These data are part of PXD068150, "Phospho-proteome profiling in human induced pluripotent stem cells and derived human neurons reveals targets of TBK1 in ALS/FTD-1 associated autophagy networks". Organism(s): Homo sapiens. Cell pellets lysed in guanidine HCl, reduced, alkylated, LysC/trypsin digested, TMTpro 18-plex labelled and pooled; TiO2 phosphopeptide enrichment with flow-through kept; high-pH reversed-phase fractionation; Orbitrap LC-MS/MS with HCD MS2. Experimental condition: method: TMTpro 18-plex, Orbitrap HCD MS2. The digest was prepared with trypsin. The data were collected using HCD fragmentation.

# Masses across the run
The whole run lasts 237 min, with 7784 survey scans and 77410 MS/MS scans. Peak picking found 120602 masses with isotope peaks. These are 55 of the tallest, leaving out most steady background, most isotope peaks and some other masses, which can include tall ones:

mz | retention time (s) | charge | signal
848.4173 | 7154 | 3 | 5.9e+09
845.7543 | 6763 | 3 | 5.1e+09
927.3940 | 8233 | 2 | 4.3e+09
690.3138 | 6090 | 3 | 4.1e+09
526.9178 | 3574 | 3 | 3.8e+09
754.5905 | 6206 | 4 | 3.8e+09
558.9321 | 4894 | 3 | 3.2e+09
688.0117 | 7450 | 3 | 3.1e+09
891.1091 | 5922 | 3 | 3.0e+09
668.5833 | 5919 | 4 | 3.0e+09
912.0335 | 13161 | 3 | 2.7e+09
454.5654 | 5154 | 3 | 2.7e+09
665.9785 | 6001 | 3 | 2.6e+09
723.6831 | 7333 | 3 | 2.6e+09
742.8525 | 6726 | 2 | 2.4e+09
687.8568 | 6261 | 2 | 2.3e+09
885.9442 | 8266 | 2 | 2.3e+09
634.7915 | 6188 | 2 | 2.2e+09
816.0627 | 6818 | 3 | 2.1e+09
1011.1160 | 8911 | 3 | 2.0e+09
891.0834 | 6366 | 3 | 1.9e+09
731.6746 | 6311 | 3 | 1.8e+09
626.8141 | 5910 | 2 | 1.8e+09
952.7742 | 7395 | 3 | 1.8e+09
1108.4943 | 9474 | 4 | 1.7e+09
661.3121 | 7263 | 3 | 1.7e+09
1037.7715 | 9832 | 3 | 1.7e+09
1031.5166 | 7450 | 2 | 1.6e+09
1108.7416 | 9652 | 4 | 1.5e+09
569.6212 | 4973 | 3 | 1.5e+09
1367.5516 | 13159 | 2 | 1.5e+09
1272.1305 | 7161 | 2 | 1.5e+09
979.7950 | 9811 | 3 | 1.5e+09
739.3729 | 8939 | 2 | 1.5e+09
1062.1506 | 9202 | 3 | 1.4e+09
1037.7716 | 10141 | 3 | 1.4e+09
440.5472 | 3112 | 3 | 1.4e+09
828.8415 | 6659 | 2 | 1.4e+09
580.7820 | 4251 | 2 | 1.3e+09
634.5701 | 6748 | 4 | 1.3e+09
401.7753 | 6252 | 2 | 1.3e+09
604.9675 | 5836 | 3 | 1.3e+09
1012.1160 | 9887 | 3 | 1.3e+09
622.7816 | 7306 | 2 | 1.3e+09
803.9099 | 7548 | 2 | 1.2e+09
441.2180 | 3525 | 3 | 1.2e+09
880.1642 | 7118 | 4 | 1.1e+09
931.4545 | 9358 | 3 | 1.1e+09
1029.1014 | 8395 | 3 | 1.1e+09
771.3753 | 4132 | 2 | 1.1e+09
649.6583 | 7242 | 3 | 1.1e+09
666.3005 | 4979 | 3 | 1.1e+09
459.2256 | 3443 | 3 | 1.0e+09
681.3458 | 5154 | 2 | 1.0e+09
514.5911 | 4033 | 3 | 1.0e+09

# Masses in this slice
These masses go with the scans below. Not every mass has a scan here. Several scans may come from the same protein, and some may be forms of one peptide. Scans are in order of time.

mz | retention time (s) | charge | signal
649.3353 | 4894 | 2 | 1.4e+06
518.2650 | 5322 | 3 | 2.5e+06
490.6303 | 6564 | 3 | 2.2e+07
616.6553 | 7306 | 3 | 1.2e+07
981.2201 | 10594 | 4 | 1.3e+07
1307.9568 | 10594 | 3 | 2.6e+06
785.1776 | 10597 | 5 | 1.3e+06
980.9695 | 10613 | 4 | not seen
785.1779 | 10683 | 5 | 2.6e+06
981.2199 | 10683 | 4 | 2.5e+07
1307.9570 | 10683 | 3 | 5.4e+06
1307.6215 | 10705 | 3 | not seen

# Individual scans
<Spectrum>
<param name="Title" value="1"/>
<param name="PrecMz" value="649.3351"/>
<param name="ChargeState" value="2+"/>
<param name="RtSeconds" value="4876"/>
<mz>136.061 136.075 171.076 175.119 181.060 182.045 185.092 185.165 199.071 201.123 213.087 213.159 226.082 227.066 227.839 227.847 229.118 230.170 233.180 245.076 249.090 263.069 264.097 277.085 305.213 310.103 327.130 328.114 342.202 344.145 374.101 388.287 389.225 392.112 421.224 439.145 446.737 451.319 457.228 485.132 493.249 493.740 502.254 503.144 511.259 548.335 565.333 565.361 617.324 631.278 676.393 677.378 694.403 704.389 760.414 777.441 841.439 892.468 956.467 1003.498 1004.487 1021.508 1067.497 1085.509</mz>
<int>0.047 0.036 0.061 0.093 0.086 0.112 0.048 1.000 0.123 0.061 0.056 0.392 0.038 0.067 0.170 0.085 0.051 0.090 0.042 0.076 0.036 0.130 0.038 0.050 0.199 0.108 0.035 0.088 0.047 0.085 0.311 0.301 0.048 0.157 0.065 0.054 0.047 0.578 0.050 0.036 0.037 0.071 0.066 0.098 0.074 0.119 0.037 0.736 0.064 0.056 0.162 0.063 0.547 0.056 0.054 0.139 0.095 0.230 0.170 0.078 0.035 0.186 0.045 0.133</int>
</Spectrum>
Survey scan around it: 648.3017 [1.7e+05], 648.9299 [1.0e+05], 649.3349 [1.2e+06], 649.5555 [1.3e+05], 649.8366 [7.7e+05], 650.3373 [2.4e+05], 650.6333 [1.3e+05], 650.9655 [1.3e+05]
Fragment ions: {"y1": 451.319, "y2": 565.361, "y3": 694.403, "y4": 841.439, "y4^2": 421.224, "y5": 956.467, "b3": 342.202, "b4": 457.228, "y2-NH3": 548.335, "y3-H2O": 676.393, "y3-NH3": 677.378, "y4-CH4SO": 777.441, "y4-CH4SO^2": 389.225, "y5-CH4SO": 892.468, "int(DM[+15.9949]E-H2O)": 374.101, "int(DM[+15.9949]E)": 392.112, "intact tag": 305.213}
Interpretation: [+42.0106]-LSVDM[+15.9949]ENK[+304.2071], probability 0.99
From: Sterile alpha motif domain-containing protein 13 (SAMD13, Q5VXD3)

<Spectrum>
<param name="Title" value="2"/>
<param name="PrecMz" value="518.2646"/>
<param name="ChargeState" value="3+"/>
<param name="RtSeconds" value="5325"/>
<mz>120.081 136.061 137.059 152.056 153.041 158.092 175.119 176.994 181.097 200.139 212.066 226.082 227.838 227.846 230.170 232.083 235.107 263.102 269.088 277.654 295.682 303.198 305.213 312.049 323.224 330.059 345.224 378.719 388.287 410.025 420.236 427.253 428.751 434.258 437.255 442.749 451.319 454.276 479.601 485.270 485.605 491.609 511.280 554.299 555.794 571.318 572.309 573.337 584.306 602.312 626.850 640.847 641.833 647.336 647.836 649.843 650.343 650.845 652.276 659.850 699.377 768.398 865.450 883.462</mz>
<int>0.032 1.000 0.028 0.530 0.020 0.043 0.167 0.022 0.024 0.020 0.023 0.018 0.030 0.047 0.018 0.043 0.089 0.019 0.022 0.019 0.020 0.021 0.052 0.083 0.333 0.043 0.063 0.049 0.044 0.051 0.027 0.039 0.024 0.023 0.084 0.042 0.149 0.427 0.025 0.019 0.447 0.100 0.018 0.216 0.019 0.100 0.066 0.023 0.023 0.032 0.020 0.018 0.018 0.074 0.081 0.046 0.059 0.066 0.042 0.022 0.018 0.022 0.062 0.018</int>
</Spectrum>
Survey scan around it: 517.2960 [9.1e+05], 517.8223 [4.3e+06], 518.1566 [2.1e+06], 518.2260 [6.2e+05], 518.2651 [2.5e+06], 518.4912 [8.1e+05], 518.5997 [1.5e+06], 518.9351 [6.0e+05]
Fragment ions: {"y1": 175.119, "y3": 345.224, "y5": 571.318, "y6": 699.377, "b1": 434.258, "b2^2": 295.682, "y1-NH3": 158.092, "y5-NH3^2": 277.654, "y7-H3PO4": 768.398, "y8-H3PO4": 865.450, "y9-H3PO4^2": 511.280, "b4-H3PO4^2": 378.719, "b5-H3PO4^2": 442.749, "b7-H3PO4^2": 555.794, "b8-H3PO4^2": 584.306, "b9-H3PO4^2": 640.847, "p-H3PO4^3": 485.605, "intact tag": 305.213}
Interpretation: [+304.2071]-ERPS[+79.9663]QPEGLR, probability 0.99
From: Eukaryotic translation initiation factor 4 gamma 1 (EIF4G1, Q04637)

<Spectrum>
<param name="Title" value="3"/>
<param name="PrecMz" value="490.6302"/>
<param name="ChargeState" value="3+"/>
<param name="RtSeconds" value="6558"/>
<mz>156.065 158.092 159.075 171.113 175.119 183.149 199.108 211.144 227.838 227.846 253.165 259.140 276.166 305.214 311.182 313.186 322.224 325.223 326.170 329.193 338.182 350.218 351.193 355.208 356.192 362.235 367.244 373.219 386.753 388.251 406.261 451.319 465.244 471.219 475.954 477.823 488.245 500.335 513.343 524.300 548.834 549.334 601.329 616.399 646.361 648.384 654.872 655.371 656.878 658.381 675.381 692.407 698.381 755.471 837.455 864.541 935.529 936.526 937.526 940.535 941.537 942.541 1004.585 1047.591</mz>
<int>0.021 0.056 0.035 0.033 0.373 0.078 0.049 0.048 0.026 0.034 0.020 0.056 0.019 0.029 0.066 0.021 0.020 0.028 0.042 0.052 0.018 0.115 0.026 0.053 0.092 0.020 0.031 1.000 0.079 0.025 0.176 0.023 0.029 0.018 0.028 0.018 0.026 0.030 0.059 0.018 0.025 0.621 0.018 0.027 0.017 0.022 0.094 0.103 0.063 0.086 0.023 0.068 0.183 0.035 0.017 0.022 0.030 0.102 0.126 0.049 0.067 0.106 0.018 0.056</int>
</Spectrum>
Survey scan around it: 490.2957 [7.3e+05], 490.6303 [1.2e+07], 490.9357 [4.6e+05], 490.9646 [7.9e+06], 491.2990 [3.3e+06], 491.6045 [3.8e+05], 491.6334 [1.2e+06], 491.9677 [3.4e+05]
Fragment ions: {"y1": 175.119, "y2": 276.166, "y3": 373.219, "y4": 488.245, "y5": 601.329, "y6": 698.381, "b1": 406.261, "b3": 616.399, "b4^2": 386.753, "b7^2": 549.334, "b9^2": 648.384, "y1-NH3": 158.092, "y2-NH3": 259.140, "y3-H2O": 355.208, "y3-NH3": 356.192, "y4-NH3": 471.219, "y7-NH3": 837.455, "y9-NH3": 1047.591, "y9-NH3^2": 524.300, "b4-NH3": 755.471, "int(PT-CO)": 171.113, "int(PL-CO)": 183.149, "int(PT)": 199.108, "int(PL)": 211.144, "int(PLD)": 326.170, "int(PLR)": 367.244, "int(PLRPLD)": 692.407, "intact tag": 305.214}
Interpretation: [+304.2071]-TPLRPLDPTR, probability 0.99
From: Eukaryotic translation initiation factor 4 gamma 1 (EIF4G1, Q04637)

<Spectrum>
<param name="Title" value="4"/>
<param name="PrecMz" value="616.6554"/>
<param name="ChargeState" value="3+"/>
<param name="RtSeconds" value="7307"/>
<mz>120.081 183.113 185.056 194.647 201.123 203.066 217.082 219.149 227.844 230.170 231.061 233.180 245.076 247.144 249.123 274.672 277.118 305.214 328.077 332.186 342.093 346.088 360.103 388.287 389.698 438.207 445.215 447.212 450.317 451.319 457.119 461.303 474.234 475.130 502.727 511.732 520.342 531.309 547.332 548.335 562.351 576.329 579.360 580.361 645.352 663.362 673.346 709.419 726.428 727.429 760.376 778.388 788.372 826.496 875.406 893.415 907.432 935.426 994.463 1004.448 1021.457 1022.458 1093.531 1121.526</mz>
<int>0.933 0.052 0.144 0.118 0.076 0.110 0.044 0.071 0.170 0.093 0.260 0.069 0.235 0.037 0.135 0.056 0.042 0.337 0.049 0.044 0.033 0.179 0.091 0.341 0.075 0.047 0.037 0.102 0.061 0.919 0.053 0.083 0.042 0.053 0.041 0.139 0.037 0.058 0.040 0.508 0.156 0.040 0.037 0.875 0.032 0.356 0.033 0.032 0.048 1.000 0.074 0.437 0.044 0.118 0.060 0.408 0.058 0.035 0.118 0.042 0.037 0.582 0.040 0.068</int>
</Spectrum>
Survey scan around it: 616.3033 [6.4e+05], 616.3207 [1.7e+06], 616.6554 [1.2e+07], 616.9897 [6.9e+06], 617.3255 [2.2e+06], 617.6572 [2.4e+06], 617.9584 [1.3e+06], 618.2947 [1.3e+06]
Fragment ions: {"y1": 451.319, "y2": 580.361, "y3": 727.429, "y4": 826.496, "b2": 548.335, "b2^2": 274.672, "b3": 663.362, "b3^2": 332.186, "b4": 778.388, "b4^2": 389.698, "b5": 893.415, "b5^2": 447.212, "b6": 1022.458, "b6^2": 511.732, "b7": 1121.526, "y2-H2O": 562.351, "y3-H2O": 709.419, "b2-NH3": 531.309, "b3-H2O": 645.352, "b4-H2O": 760.376, "b5-H2O": 875.406, "b5-H2O^2": 438.207, "b6-H2O": 1004.448, "b6-H2O^2": 502.727, "a2": 520.342, "a6": 994.463, "a7": 1093.531, "int(DD-CO)": 203.066, "int(DE-CO)": 217.082, "int(VF-CO)": 219.149, "int(DD)": 231.061, "int(DE)": 245.076, "int(VF)": 247.144, "int(FE-CO)": 249.123, "int(FE)": 277.118, "int(DDE-H2O)": 342.093, "int(DDD)": 346.088, "int(DDE)": 360.103, "int(DDDE)": 475.130, "F immonium": 120.081, "intact tag": 305.214}
Interpretation: DK[+304.2071]DDDEVFEK[+304.2071], probability 0.99
From: Eukaryotic translation initiation factor 4 gamma 1 (EIF4G1, Q04637)

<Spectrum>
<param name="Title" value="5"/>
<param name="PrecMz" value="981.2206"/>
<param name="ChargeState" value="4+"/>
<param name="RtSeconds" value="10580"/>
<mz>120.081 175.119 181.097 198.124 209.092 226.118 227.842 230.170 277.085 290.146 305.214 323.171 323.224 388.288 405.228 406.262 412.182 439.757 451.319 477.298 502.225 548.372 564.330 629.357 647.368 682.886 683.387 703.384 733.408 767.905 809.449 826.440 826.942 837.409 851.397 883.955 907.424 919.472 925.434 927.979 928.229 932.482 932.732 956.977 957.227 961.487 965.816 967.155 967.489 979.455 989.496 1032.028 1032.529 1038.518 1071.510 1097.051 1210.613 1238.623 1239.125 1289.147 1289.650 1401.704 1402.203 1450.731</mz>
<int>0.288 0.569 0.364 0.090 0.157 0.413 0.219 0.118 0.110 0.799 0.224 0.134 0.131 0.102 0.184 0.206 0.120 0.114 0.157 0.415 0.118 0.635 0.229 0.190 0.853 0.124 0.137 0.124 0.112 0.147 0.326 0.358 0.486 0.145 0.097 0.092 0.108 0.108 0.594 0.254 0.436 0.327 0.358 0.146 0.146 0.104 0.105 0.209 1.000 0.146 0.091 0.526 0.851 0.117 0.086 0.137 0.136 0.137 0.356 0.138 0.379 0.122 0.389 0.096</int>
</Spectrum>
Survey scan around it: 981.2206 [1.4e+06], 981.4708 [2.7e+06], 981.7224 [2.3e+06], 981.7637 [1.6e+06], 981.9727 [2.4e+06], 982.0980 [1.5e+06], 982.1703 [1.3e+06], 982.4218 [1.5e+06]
Fragment ions: {"y1": 175.119, "y2": 290.146, "y4": 502.225, "y12^2": 682.886, "y13^2": 733.408, "y15^2": 826.440, "y16^2": 883.955, "y17^2": 919.472, "y19^2": 1032.028, "y24^2": 1238.623, "b1": 406.262, "b2": 477.298, "b3": 564.330, "b4-H2O": 647.368, "b6-H2O": 925.434, "int(PPQ)": 323.171, "int(PQAN[+0.9840])": 412.182, "intact tag": 305.214, "y12^2 iso1": 683.387, "y15^2 iso1": 826.942, "y19^2 iso1": 1032.529, "y24^2 iso1": 1239.125}
Interpretation: [+304.2071]-TASTPT[+79.9663]PPQT[+79.9663]GGGLEPQAN[+0.9840]GETPQVAVIVRPDDR, probability 0.90
From: Eukaryotic translation initiation factor 4 gamma 1 (EIF4G1, Q04637)

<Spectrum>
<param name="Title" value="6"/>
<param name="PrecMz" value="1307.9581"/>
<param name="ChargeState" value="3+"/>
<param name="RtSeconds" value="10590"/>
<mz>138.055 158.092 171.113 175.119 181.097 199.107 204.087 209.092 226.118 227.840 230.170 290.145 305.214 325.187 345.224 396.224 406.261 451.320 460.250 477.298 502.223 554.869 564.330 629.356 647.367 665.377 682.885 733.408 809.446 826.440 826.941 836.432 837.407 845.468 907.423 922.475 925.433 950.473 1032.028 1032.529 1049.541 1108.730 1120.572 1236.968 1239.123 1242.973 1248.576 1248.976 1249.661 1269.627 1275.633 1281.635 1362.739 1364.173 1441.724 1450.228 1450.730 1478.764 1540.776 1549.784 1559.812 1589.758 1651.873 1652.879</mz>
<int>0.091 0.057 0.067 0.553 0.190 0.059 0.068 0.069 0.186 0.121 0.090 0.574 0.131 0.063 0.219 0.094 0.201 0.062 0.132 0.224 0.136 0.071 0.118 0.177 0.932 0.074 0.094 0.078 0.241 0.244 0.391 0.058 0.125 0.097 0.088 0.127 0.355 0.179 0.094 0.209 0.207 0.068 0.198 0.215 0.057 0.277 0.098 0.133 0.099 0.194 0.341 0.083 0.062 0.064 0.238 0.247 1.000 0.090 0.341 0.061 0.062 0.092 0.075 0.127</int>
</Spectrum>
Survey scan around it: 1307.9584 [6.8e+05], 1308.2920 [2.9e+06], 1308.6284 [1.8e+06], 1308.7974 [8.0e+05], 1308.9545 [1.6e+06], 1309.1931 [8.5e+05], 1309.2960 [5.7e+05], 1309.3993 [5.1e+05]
The same neutral mass as scan 5, in a different charge state and at about the same time. The peaks in common include scan 5's b3, y1, y2, y4, y12^2, y13^2, y15^2 and y19^2.
Fragment ions: {"y1": 175.119, "y2": 290.145, "y4": 502.223, "y12^2": 682.885, "y13^2": 733.408, "y15": 1651.873, "y15^2": 826.440, "y19^2": 1032.028, "b1": 406.261, "b2": 477.298, "b3": 564.330, "b4": 665.377, "y1-NH3": 158.092, "b4-H2O": 647.367, "b6-H3PO4": 845.468, "b6-H2O": 925.433, "b9-NH3": 1248.576, "int(PQV)": 325.187, "int(PQVA)": 396.224, "intact tag": 305.214, "y15^2 iso1": 826.941, "y19^2 iso1": 1032.529, "y15 iso1": 1652.879}
Interpretation: [+304.2071]-TASTPT[+79.9663]PPQT[+79.9663]GGGLEPQAN[+0.9840]GETPQVAVIVRPDDR, probability 0.90
From: Eukaryotic translation initiation factor 4 gamma 1 (EIF4G1, Q04637)

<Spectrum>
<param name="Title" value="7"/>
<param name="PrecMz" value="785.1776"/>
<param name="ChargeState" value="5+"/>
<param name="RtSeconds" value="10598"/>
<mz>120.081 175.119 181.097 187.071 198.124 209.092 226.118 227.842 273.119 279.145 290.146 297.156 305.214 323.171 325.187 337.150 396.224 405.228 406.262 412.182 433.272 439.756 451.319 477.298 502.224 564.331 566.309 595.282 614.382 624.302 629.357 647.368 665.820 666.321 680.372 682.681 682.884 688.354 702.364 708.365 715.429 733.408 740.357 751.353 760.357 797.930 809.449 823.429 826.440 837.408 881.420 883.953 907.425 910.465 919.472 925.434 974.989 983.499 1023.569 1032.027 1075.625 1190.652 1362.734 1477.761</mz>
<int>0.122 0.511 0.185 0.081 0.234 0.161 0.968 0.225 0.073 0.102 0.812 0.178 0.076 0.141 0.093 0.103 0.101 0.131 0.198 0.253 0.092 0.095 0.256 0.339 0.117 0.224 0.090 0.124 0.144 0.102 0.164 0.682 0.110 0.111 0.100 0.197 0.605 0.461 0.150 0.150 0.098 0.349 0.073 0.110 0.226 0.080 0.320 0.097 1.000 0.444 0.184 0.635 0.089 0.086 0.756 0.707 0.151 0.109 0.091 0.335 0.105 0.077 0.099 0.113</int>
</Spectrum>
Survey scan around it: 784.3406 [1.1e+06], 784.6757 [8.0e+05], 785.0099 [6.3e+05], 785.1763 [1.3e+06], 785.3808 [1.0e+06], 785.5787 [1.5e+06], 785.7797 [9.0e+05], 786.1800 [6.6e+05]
The same neutral mass as scan 6, in a different charge state and at about the same time. A modification may sit on another residue here, which would move the fragments between the two sites. Shared peaks include scan 6's b3, y1, y2, y4, y12^2, y13^2, y15^2 and y19^2.
Fragment ions: {"y1": 175.119, "y2": 290.146, "y4": 502.224, "y12^2": 682.884, "y13^2": 733.408, "y14^2": 797.930, "y15^2": 826.440, "y16^2": 883.953, "y17^2": 919.472, "y18^2": 983.499, "y19^2": 1032.027, "y19^3": 688.354, "b1": 406.262, "b2": 477.298, "b3": 564.331, "y2-NH3": 273.119, "y17-H2O^2": 910.465, "y18-NH3^2": 974.989, "b4-H3PO4": 647.368, "b6-H3PO4": 925.434, "int(AN[+0.9840])": 187.071, "int(PQ-CO)": 198.124, "int(PQ)": 226.118, "int(PQA)": 297.156, "int(PPQ)": 323.171, "int(PQV)": 325.187, "int(PQVA)": 396.224, "int(PQAN[+0.9840])": 412.182, "intact tag": 305.214}
Interpretation: [+304.2071]-TAST[+79.9663]PT[+79.9663]PPQTGGGLEPQAN[+0.9840]GETPQVAVIVRPDDR, probability 0.90
From: Eukaryotic translation initiation factor 4 gamma 1 (EIF4G1, Q04637)

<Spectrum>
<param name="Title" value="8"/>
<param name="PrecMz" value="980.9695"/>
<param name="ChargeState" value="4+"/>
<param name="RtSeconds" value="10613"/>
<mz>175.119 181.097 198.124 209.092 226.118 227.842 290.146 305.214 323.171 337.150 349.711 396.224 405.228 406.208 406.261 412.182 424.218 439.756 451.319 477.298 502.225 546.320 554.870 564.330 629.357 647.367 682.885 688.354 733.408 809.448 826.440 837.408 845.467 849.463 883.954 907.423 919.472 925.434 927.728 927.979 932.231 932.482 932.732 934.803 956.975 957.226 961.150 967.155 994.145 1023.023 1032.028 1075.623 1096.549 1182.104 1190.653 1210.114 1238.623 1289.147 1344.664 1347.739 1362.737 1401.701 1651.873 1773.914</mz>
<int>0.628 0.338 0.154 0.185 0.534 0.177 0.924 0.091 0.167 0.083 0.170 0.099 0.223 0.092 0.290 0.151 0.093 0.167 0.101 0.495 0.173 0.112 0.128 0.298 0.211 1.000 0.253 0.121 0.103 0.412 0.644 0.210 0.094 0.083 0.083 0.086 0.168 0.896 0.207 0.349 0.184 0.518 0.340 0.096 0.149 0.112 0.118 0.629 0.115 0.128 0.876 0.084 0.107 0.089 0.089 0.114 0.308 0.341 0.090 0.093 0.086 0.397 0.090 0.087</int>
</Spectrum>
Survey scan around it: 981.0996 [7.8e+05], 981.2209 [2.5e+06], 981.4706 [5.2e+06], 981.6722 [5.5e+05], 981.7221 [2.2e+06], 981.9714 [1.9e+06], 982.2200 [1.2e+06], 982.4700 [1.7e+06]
Compared with scan 7, this peptide measures about 1.00 Da lighter. Recurring here: that scan's b2, b3, y1, y2, y4, y12^2, y13^2 and y15^2.
Fragment ions: {"y1": 175.119, "y2": 290.146, "y4": 502.225, "y12^2": 682.885, "y13^2": 733.408, "y15": 1651.873, "y15^2": 826.440, "b1": 406.261, "b2": 477.298, "b3": 564.330, "y12-NH3": 1347.739, "y19-NH3^2": 1023.023, "b3-H2O": 546.320, "b4-H3PO4": 647.367, "b6-H3PO4": 925.434, "int(PPQ)": 323.171, "int(PQVA)": 396.224, "int(PPQT)": 424.218, "intact tag": 305.214}
Interpretation: [+304.2071]-TAST[+79.9663]PT[+79.9663]PPQTGGGLEPQANGETPQVAVIVRPDDR, probability 0.65; or [+304.2071]-TAST[+79.9663]PTPPQT[+79.9663]GGGLEPQANGETPQVAVIVRPDDR, probability 0.25
The site of the modification is ambiguous.
From: Eukaryotic translation initiation factor 4 gamma 1 (EIF4G1, Q04637)

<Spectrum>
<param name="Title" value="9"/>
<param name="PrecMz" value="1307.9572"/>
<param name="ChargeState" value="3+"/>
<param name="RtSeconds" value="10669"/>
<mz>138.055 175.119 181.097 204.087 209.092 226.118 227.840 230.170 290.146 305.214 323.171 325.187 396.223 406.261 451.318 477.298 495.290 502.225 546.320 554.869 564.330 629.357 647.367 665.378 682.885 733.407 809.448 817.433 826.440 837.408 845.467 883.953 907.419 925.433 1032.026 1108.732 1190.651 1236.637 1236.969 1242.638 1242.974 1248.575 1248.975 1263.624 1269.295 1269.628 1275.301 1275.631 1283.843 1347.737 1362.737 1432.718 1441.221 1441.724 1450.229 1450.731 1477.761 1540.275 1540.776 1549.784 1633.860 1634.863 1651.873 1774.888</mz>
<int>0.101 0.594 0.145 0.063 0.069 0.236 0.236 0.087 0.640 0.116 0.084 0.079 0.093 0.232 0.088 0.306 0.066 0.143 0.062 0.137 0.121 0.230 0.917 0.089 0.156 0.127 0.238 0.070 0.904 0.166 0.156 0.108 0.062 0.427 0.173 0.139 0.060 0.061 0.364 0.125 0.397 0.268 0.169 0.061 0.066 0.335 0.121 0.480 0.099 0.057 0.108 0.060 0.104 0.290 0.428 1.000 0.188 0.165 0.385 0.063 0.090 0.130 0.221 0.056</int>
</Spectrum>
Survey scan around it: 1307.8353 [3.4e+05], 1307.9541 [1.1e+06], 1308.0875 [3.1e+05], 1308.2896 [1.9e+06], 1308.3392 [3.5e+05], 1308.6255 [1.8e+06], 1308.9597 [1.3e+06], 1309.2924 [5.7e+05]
Same neutral mass as scan 7, in a different charge state. A modification may sit on another residue here, which would move the fragments between the two sites. Shared peaks include that scan's y1, y2, y4, y12^2, y13^2, y15^2, y16^2 and y19^2.
Fragment ions: {"y1": 175.119, "y2": 290.146, "y4": 502.225, "y12^2": 682.885, "y13^2": 733.407, "y15": 1651.873, "y15^2": 826.440, "y16^2": 883.953, "y19^2": 1032.026, "b1": 406.261, "b2": 477.298, "b3": 564.330, "y12-NH3": 1347.737, "y15-H2O": 1633.860, "y15-H2O^2": 817.433, "y28-H3PO4^2": 1441.221, "y30-H3PO4^2": 1540.275, "b3-H2O": 546.320, "b4-H3PO4": 647.367, "b6-H3PO4": 845.467, "b6-H2O": 925.433, "b9-NH3": 1248.575, "p-H3PO4^3": 1275.301, "int(PQ)": 226.118, "int(PPQ)": 323.171, "int(PQV)": 325.187, "int(PQVA)": 396.223, "int(PQVAV)": 495.290, "intact tag": 305.214, "p-H3PO4^3 iso1": 1275.631, "y28-H3PO4^2 iso1": 1441.724, "y30-H3PO4^2 iso1": 1540.776, "y15-H2O iso1": 1634.863}
Interpretation: [+304.2071]-TAST[+79.9663]PTPPQT[+79.9663]GGGLEPQAN[+0.9840]GETPQVAVIVRPDDR, probability 0.90
From: Eukaryotic translation initiation factor 4 gamma 1 (EIF4G1, Q04637)

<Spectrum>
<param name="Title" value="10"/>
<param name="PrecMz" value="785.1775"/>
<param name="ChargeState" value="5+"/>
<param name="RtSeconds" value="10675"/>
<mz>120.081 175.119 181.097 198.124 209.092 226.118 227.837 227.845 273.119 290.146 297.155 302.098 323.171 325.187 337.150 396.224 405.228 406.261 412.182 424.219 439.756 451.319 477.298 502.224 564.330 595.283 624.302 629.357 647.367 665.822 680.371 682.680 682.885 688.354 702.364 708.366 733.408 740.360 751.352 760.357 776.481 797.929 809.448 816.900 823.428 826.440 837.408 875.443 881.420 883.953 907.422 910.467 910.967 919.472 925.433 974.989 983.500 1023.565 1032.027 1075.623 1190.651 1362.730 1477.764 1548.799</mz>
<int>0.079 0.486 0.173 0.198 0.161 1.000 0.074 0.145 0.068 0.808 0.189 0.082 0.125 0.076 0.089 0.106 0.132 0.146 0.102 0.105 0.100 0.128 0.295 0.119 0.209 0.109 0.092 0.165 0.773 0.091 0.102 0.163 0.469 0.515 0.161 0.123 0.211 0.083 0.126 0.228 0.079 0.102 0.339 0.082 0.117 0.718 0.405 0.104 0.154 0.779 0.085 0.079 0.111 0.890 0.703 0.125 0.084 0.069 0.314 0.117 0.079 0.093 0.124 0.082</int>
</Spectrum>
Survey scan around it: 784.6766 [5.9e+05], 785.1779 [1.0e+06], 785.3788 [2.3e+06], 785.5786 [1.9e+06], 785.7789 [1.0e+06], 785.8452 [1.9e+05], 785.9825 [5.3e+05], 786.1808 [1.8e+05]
The same precursor as scan 7. The peaks in common include scan 7's y13^2, y14^2, y15^2, y16^2, y17^2, y18^2, y19^2 and y19^3.
Fragment ions: {"y1": 175.119, "y2": 290.146, "y4": 502.224, "y12^2": 682.885, "y13^2": 733.408, "y14^2": 797.929, "y15^2": 826.440, "y16^2": 883.953, "y17^2": 919.472, "y18^2": 983.500, "y19^2": 1032.027, "y19^3": 688.354, "b1": 406.261, "b2": 477.298, "b3": 564.330, "y2-NH3": 273.119, "y6-NH3": 740.360, "y9-NH3": 1023.565, "y16-NH3^2": 875.443, "y17-H2O^2": 910.467, "y17-NH3^2": 910.967, "y18-NH3^2": 974.989, "b4-H3PO4": 647.367, "b6-H3PO4": 925.433, "int(PQ-CO)": 198.124, "int(PQ)": 226.118, "int(PQA)": 297.155, "int(N[+0.9840]GE)": 302.098, "int(PPQ)": 323.171, "int(PQV)": 325.187, "int(PQVA)": 396.224, "int(PQAN[+0.9840])": 412.182, "int(PPQT)": 424.219}
Interpretation: [+304.2071]-TAST[+79.9663]PT[+79.9663]PPQTGGGLEPQAN[+0.9840]GETPQVAVIVRPDDR, probability 0.90
From: Eukaryotic translation initiation factor 4 gamma 1 (EIF4G1, Q04637)

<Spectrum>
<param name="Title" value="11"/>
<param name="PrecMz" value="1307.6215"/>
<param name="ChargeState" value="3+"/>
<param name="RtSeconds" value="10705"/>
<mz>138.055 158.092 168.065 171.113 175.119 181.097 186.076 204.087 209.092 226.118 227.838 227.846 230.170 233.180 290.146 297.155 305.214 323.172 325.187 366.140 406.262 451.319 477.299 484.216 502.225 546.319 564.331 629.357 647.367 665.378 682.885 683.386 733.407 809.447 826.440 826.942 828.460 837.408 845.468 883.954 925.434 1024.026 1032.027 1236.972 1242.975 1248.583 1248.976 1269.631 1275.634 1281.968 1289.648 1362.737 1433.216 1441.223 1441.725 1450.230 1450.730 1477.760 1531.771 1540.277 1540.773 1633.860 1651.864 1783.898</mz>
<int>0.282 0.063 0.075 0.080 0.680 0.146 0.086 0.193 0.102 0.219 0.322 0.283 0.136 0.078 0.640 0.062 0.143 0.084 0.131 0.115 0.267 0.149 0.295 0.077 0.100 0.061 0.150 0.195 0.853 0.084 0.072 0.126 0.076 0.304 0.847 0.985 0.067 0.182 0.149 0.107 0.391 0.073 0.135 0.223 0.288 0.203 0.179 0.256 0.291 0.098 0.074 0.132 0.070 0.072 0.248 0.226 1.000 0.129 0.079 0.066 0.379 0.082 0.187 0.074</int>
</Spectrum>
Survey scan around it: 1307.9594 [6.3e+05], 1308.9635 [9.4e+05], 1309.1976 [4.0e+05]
Fragment ions: {"y1": 175.119, "y2": 290.146, "y4": 502.225, "y12^2": 682.885, "y13^2": 733.407, "y15": 1651.864, "y15^2": 826.440, "b1": 406.262, "b2": 477.299, "b3": 564.331, "b4": 665.378, "y1-NH3": 158.092, "y4-H2O": 484.216, "y15-H2O": 1633.860, "b3-H2O": 546.319, "b4-H2O": 647.367, "b6-H3PO4": 845.468, "b6-H2O": 925.434, "b9-NH3": 1248.583, "int(PQA)": 297.155, "int(PPQ)": 323.172, "int(PQV)": 325.187, "intact tag": 305.214, "y15^2 iso1": 826.942}
Interpretation: [+304.2071]-TASTPT[+79.9663]PPQT[+79.9663]GGGLEPQANGETPQVAVIVRPDDR, probability 0.35; or [+304.2071]-TAST[+79.9663]PTPPQT[+79.9663]GGGLEPQANGETPQVAVIVRPDDR, probability 0.20; or [+304.2071]-TAST[+79.9663]PT[+79.9663]PPQTGGGLEPQANGETPQVAVIVRPDDR, probability 0.15; or [+304.2071]-TASTPT[+79.9663]PPQTGGGLEPQANGET[+79.9663]PQVAVIVRPDDR, probability 0.10
The site of the modification is ambiguous.
From: Eukaryotic translation initiation factor 4 gamma 1 (EIF4G1, Q04637), if the peptide is right

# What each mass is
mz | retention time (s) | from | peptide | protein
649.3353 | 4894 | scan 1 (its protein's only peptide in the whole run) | [+42.0106]-LSVDM[+15.9949]ENK[+304.2071] | SAMD13 (rests on one peptide)
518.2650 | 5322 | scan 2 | [+304.2071]-ERPS[+79.9663]QPEGLR | EIF4G1
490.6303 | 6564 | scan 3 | [+304.2071]-TPLRPLDPTR | EIF4G1
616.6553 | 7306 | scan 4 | DK[+304.2071]DDDEVFEK[+304.2071] | EIF4G1
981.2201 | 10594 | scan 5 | [+304.2071]-TASTPT[+79.9663]PPQT[+79.9663]GGGLEPQAN[+0.9840]GETPQVAVIVRPDDR | EIF4G1
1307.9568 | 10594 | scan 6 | [+304.2071]-TASTPT[+79.9663]PPQT[+79.9663]GGGLEPQAN[+0.9840]GETPQVAVIVRPDDR | EIF4G1
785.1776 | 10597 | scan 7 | [+304.2071]-TAST[+79.9663]PT[+79.9663]PPQTGGGLEPQAN[+0.9840]GETPQVAVIVRPDDR | EIF4G1
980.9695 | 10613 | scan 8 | [+304.2071]-TAST[+79.9663]PT[+79.9663]PPQTGGGLEPQANGETPQVAVIVRPDDR (site uncertain) | EIF4G1
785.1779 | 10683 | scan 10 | [+304.2071]-TAST[+79.9663]PT[+79.9663]PPQTGGGLEPQAN[+0.9840]GETPQVAVIVRPDDR | EIF4G1
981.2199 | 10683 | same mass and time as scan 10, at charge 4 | [+304.2071]-TAST[+79.9663]PT[+79.9663]PPQTGGGLEPQAN[+0.9840]GETPQVAVIVRPDDR | EIF4G1
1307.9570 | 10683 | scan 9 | [+304.2071]-TAST[+79.9663]PTPPQT[+79.9663]GGGLEPQAN[+0.9840]GETPQVAVIVRPDDR | EIF4G1
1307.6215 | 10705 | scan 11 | [+304.2071]-TASTPT[+79.9663]PPQT[+79.9663]GGGLEPQANGETPQVAVIVRPDDR (only a guess) | EIF4G1, if the peptide is right

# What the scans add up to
- Scans 2, 3, 4, 5, 6, 7, 8, 9 and 10: 4 peptides of Eukaryotic translation initiation factor 4 gamma 1 (EIF4G1, Q04637). These scans cover residues 202-235, 647-656, 854-863 and 1196-1205 of its 1599 residues. Scan 11 may belong here too.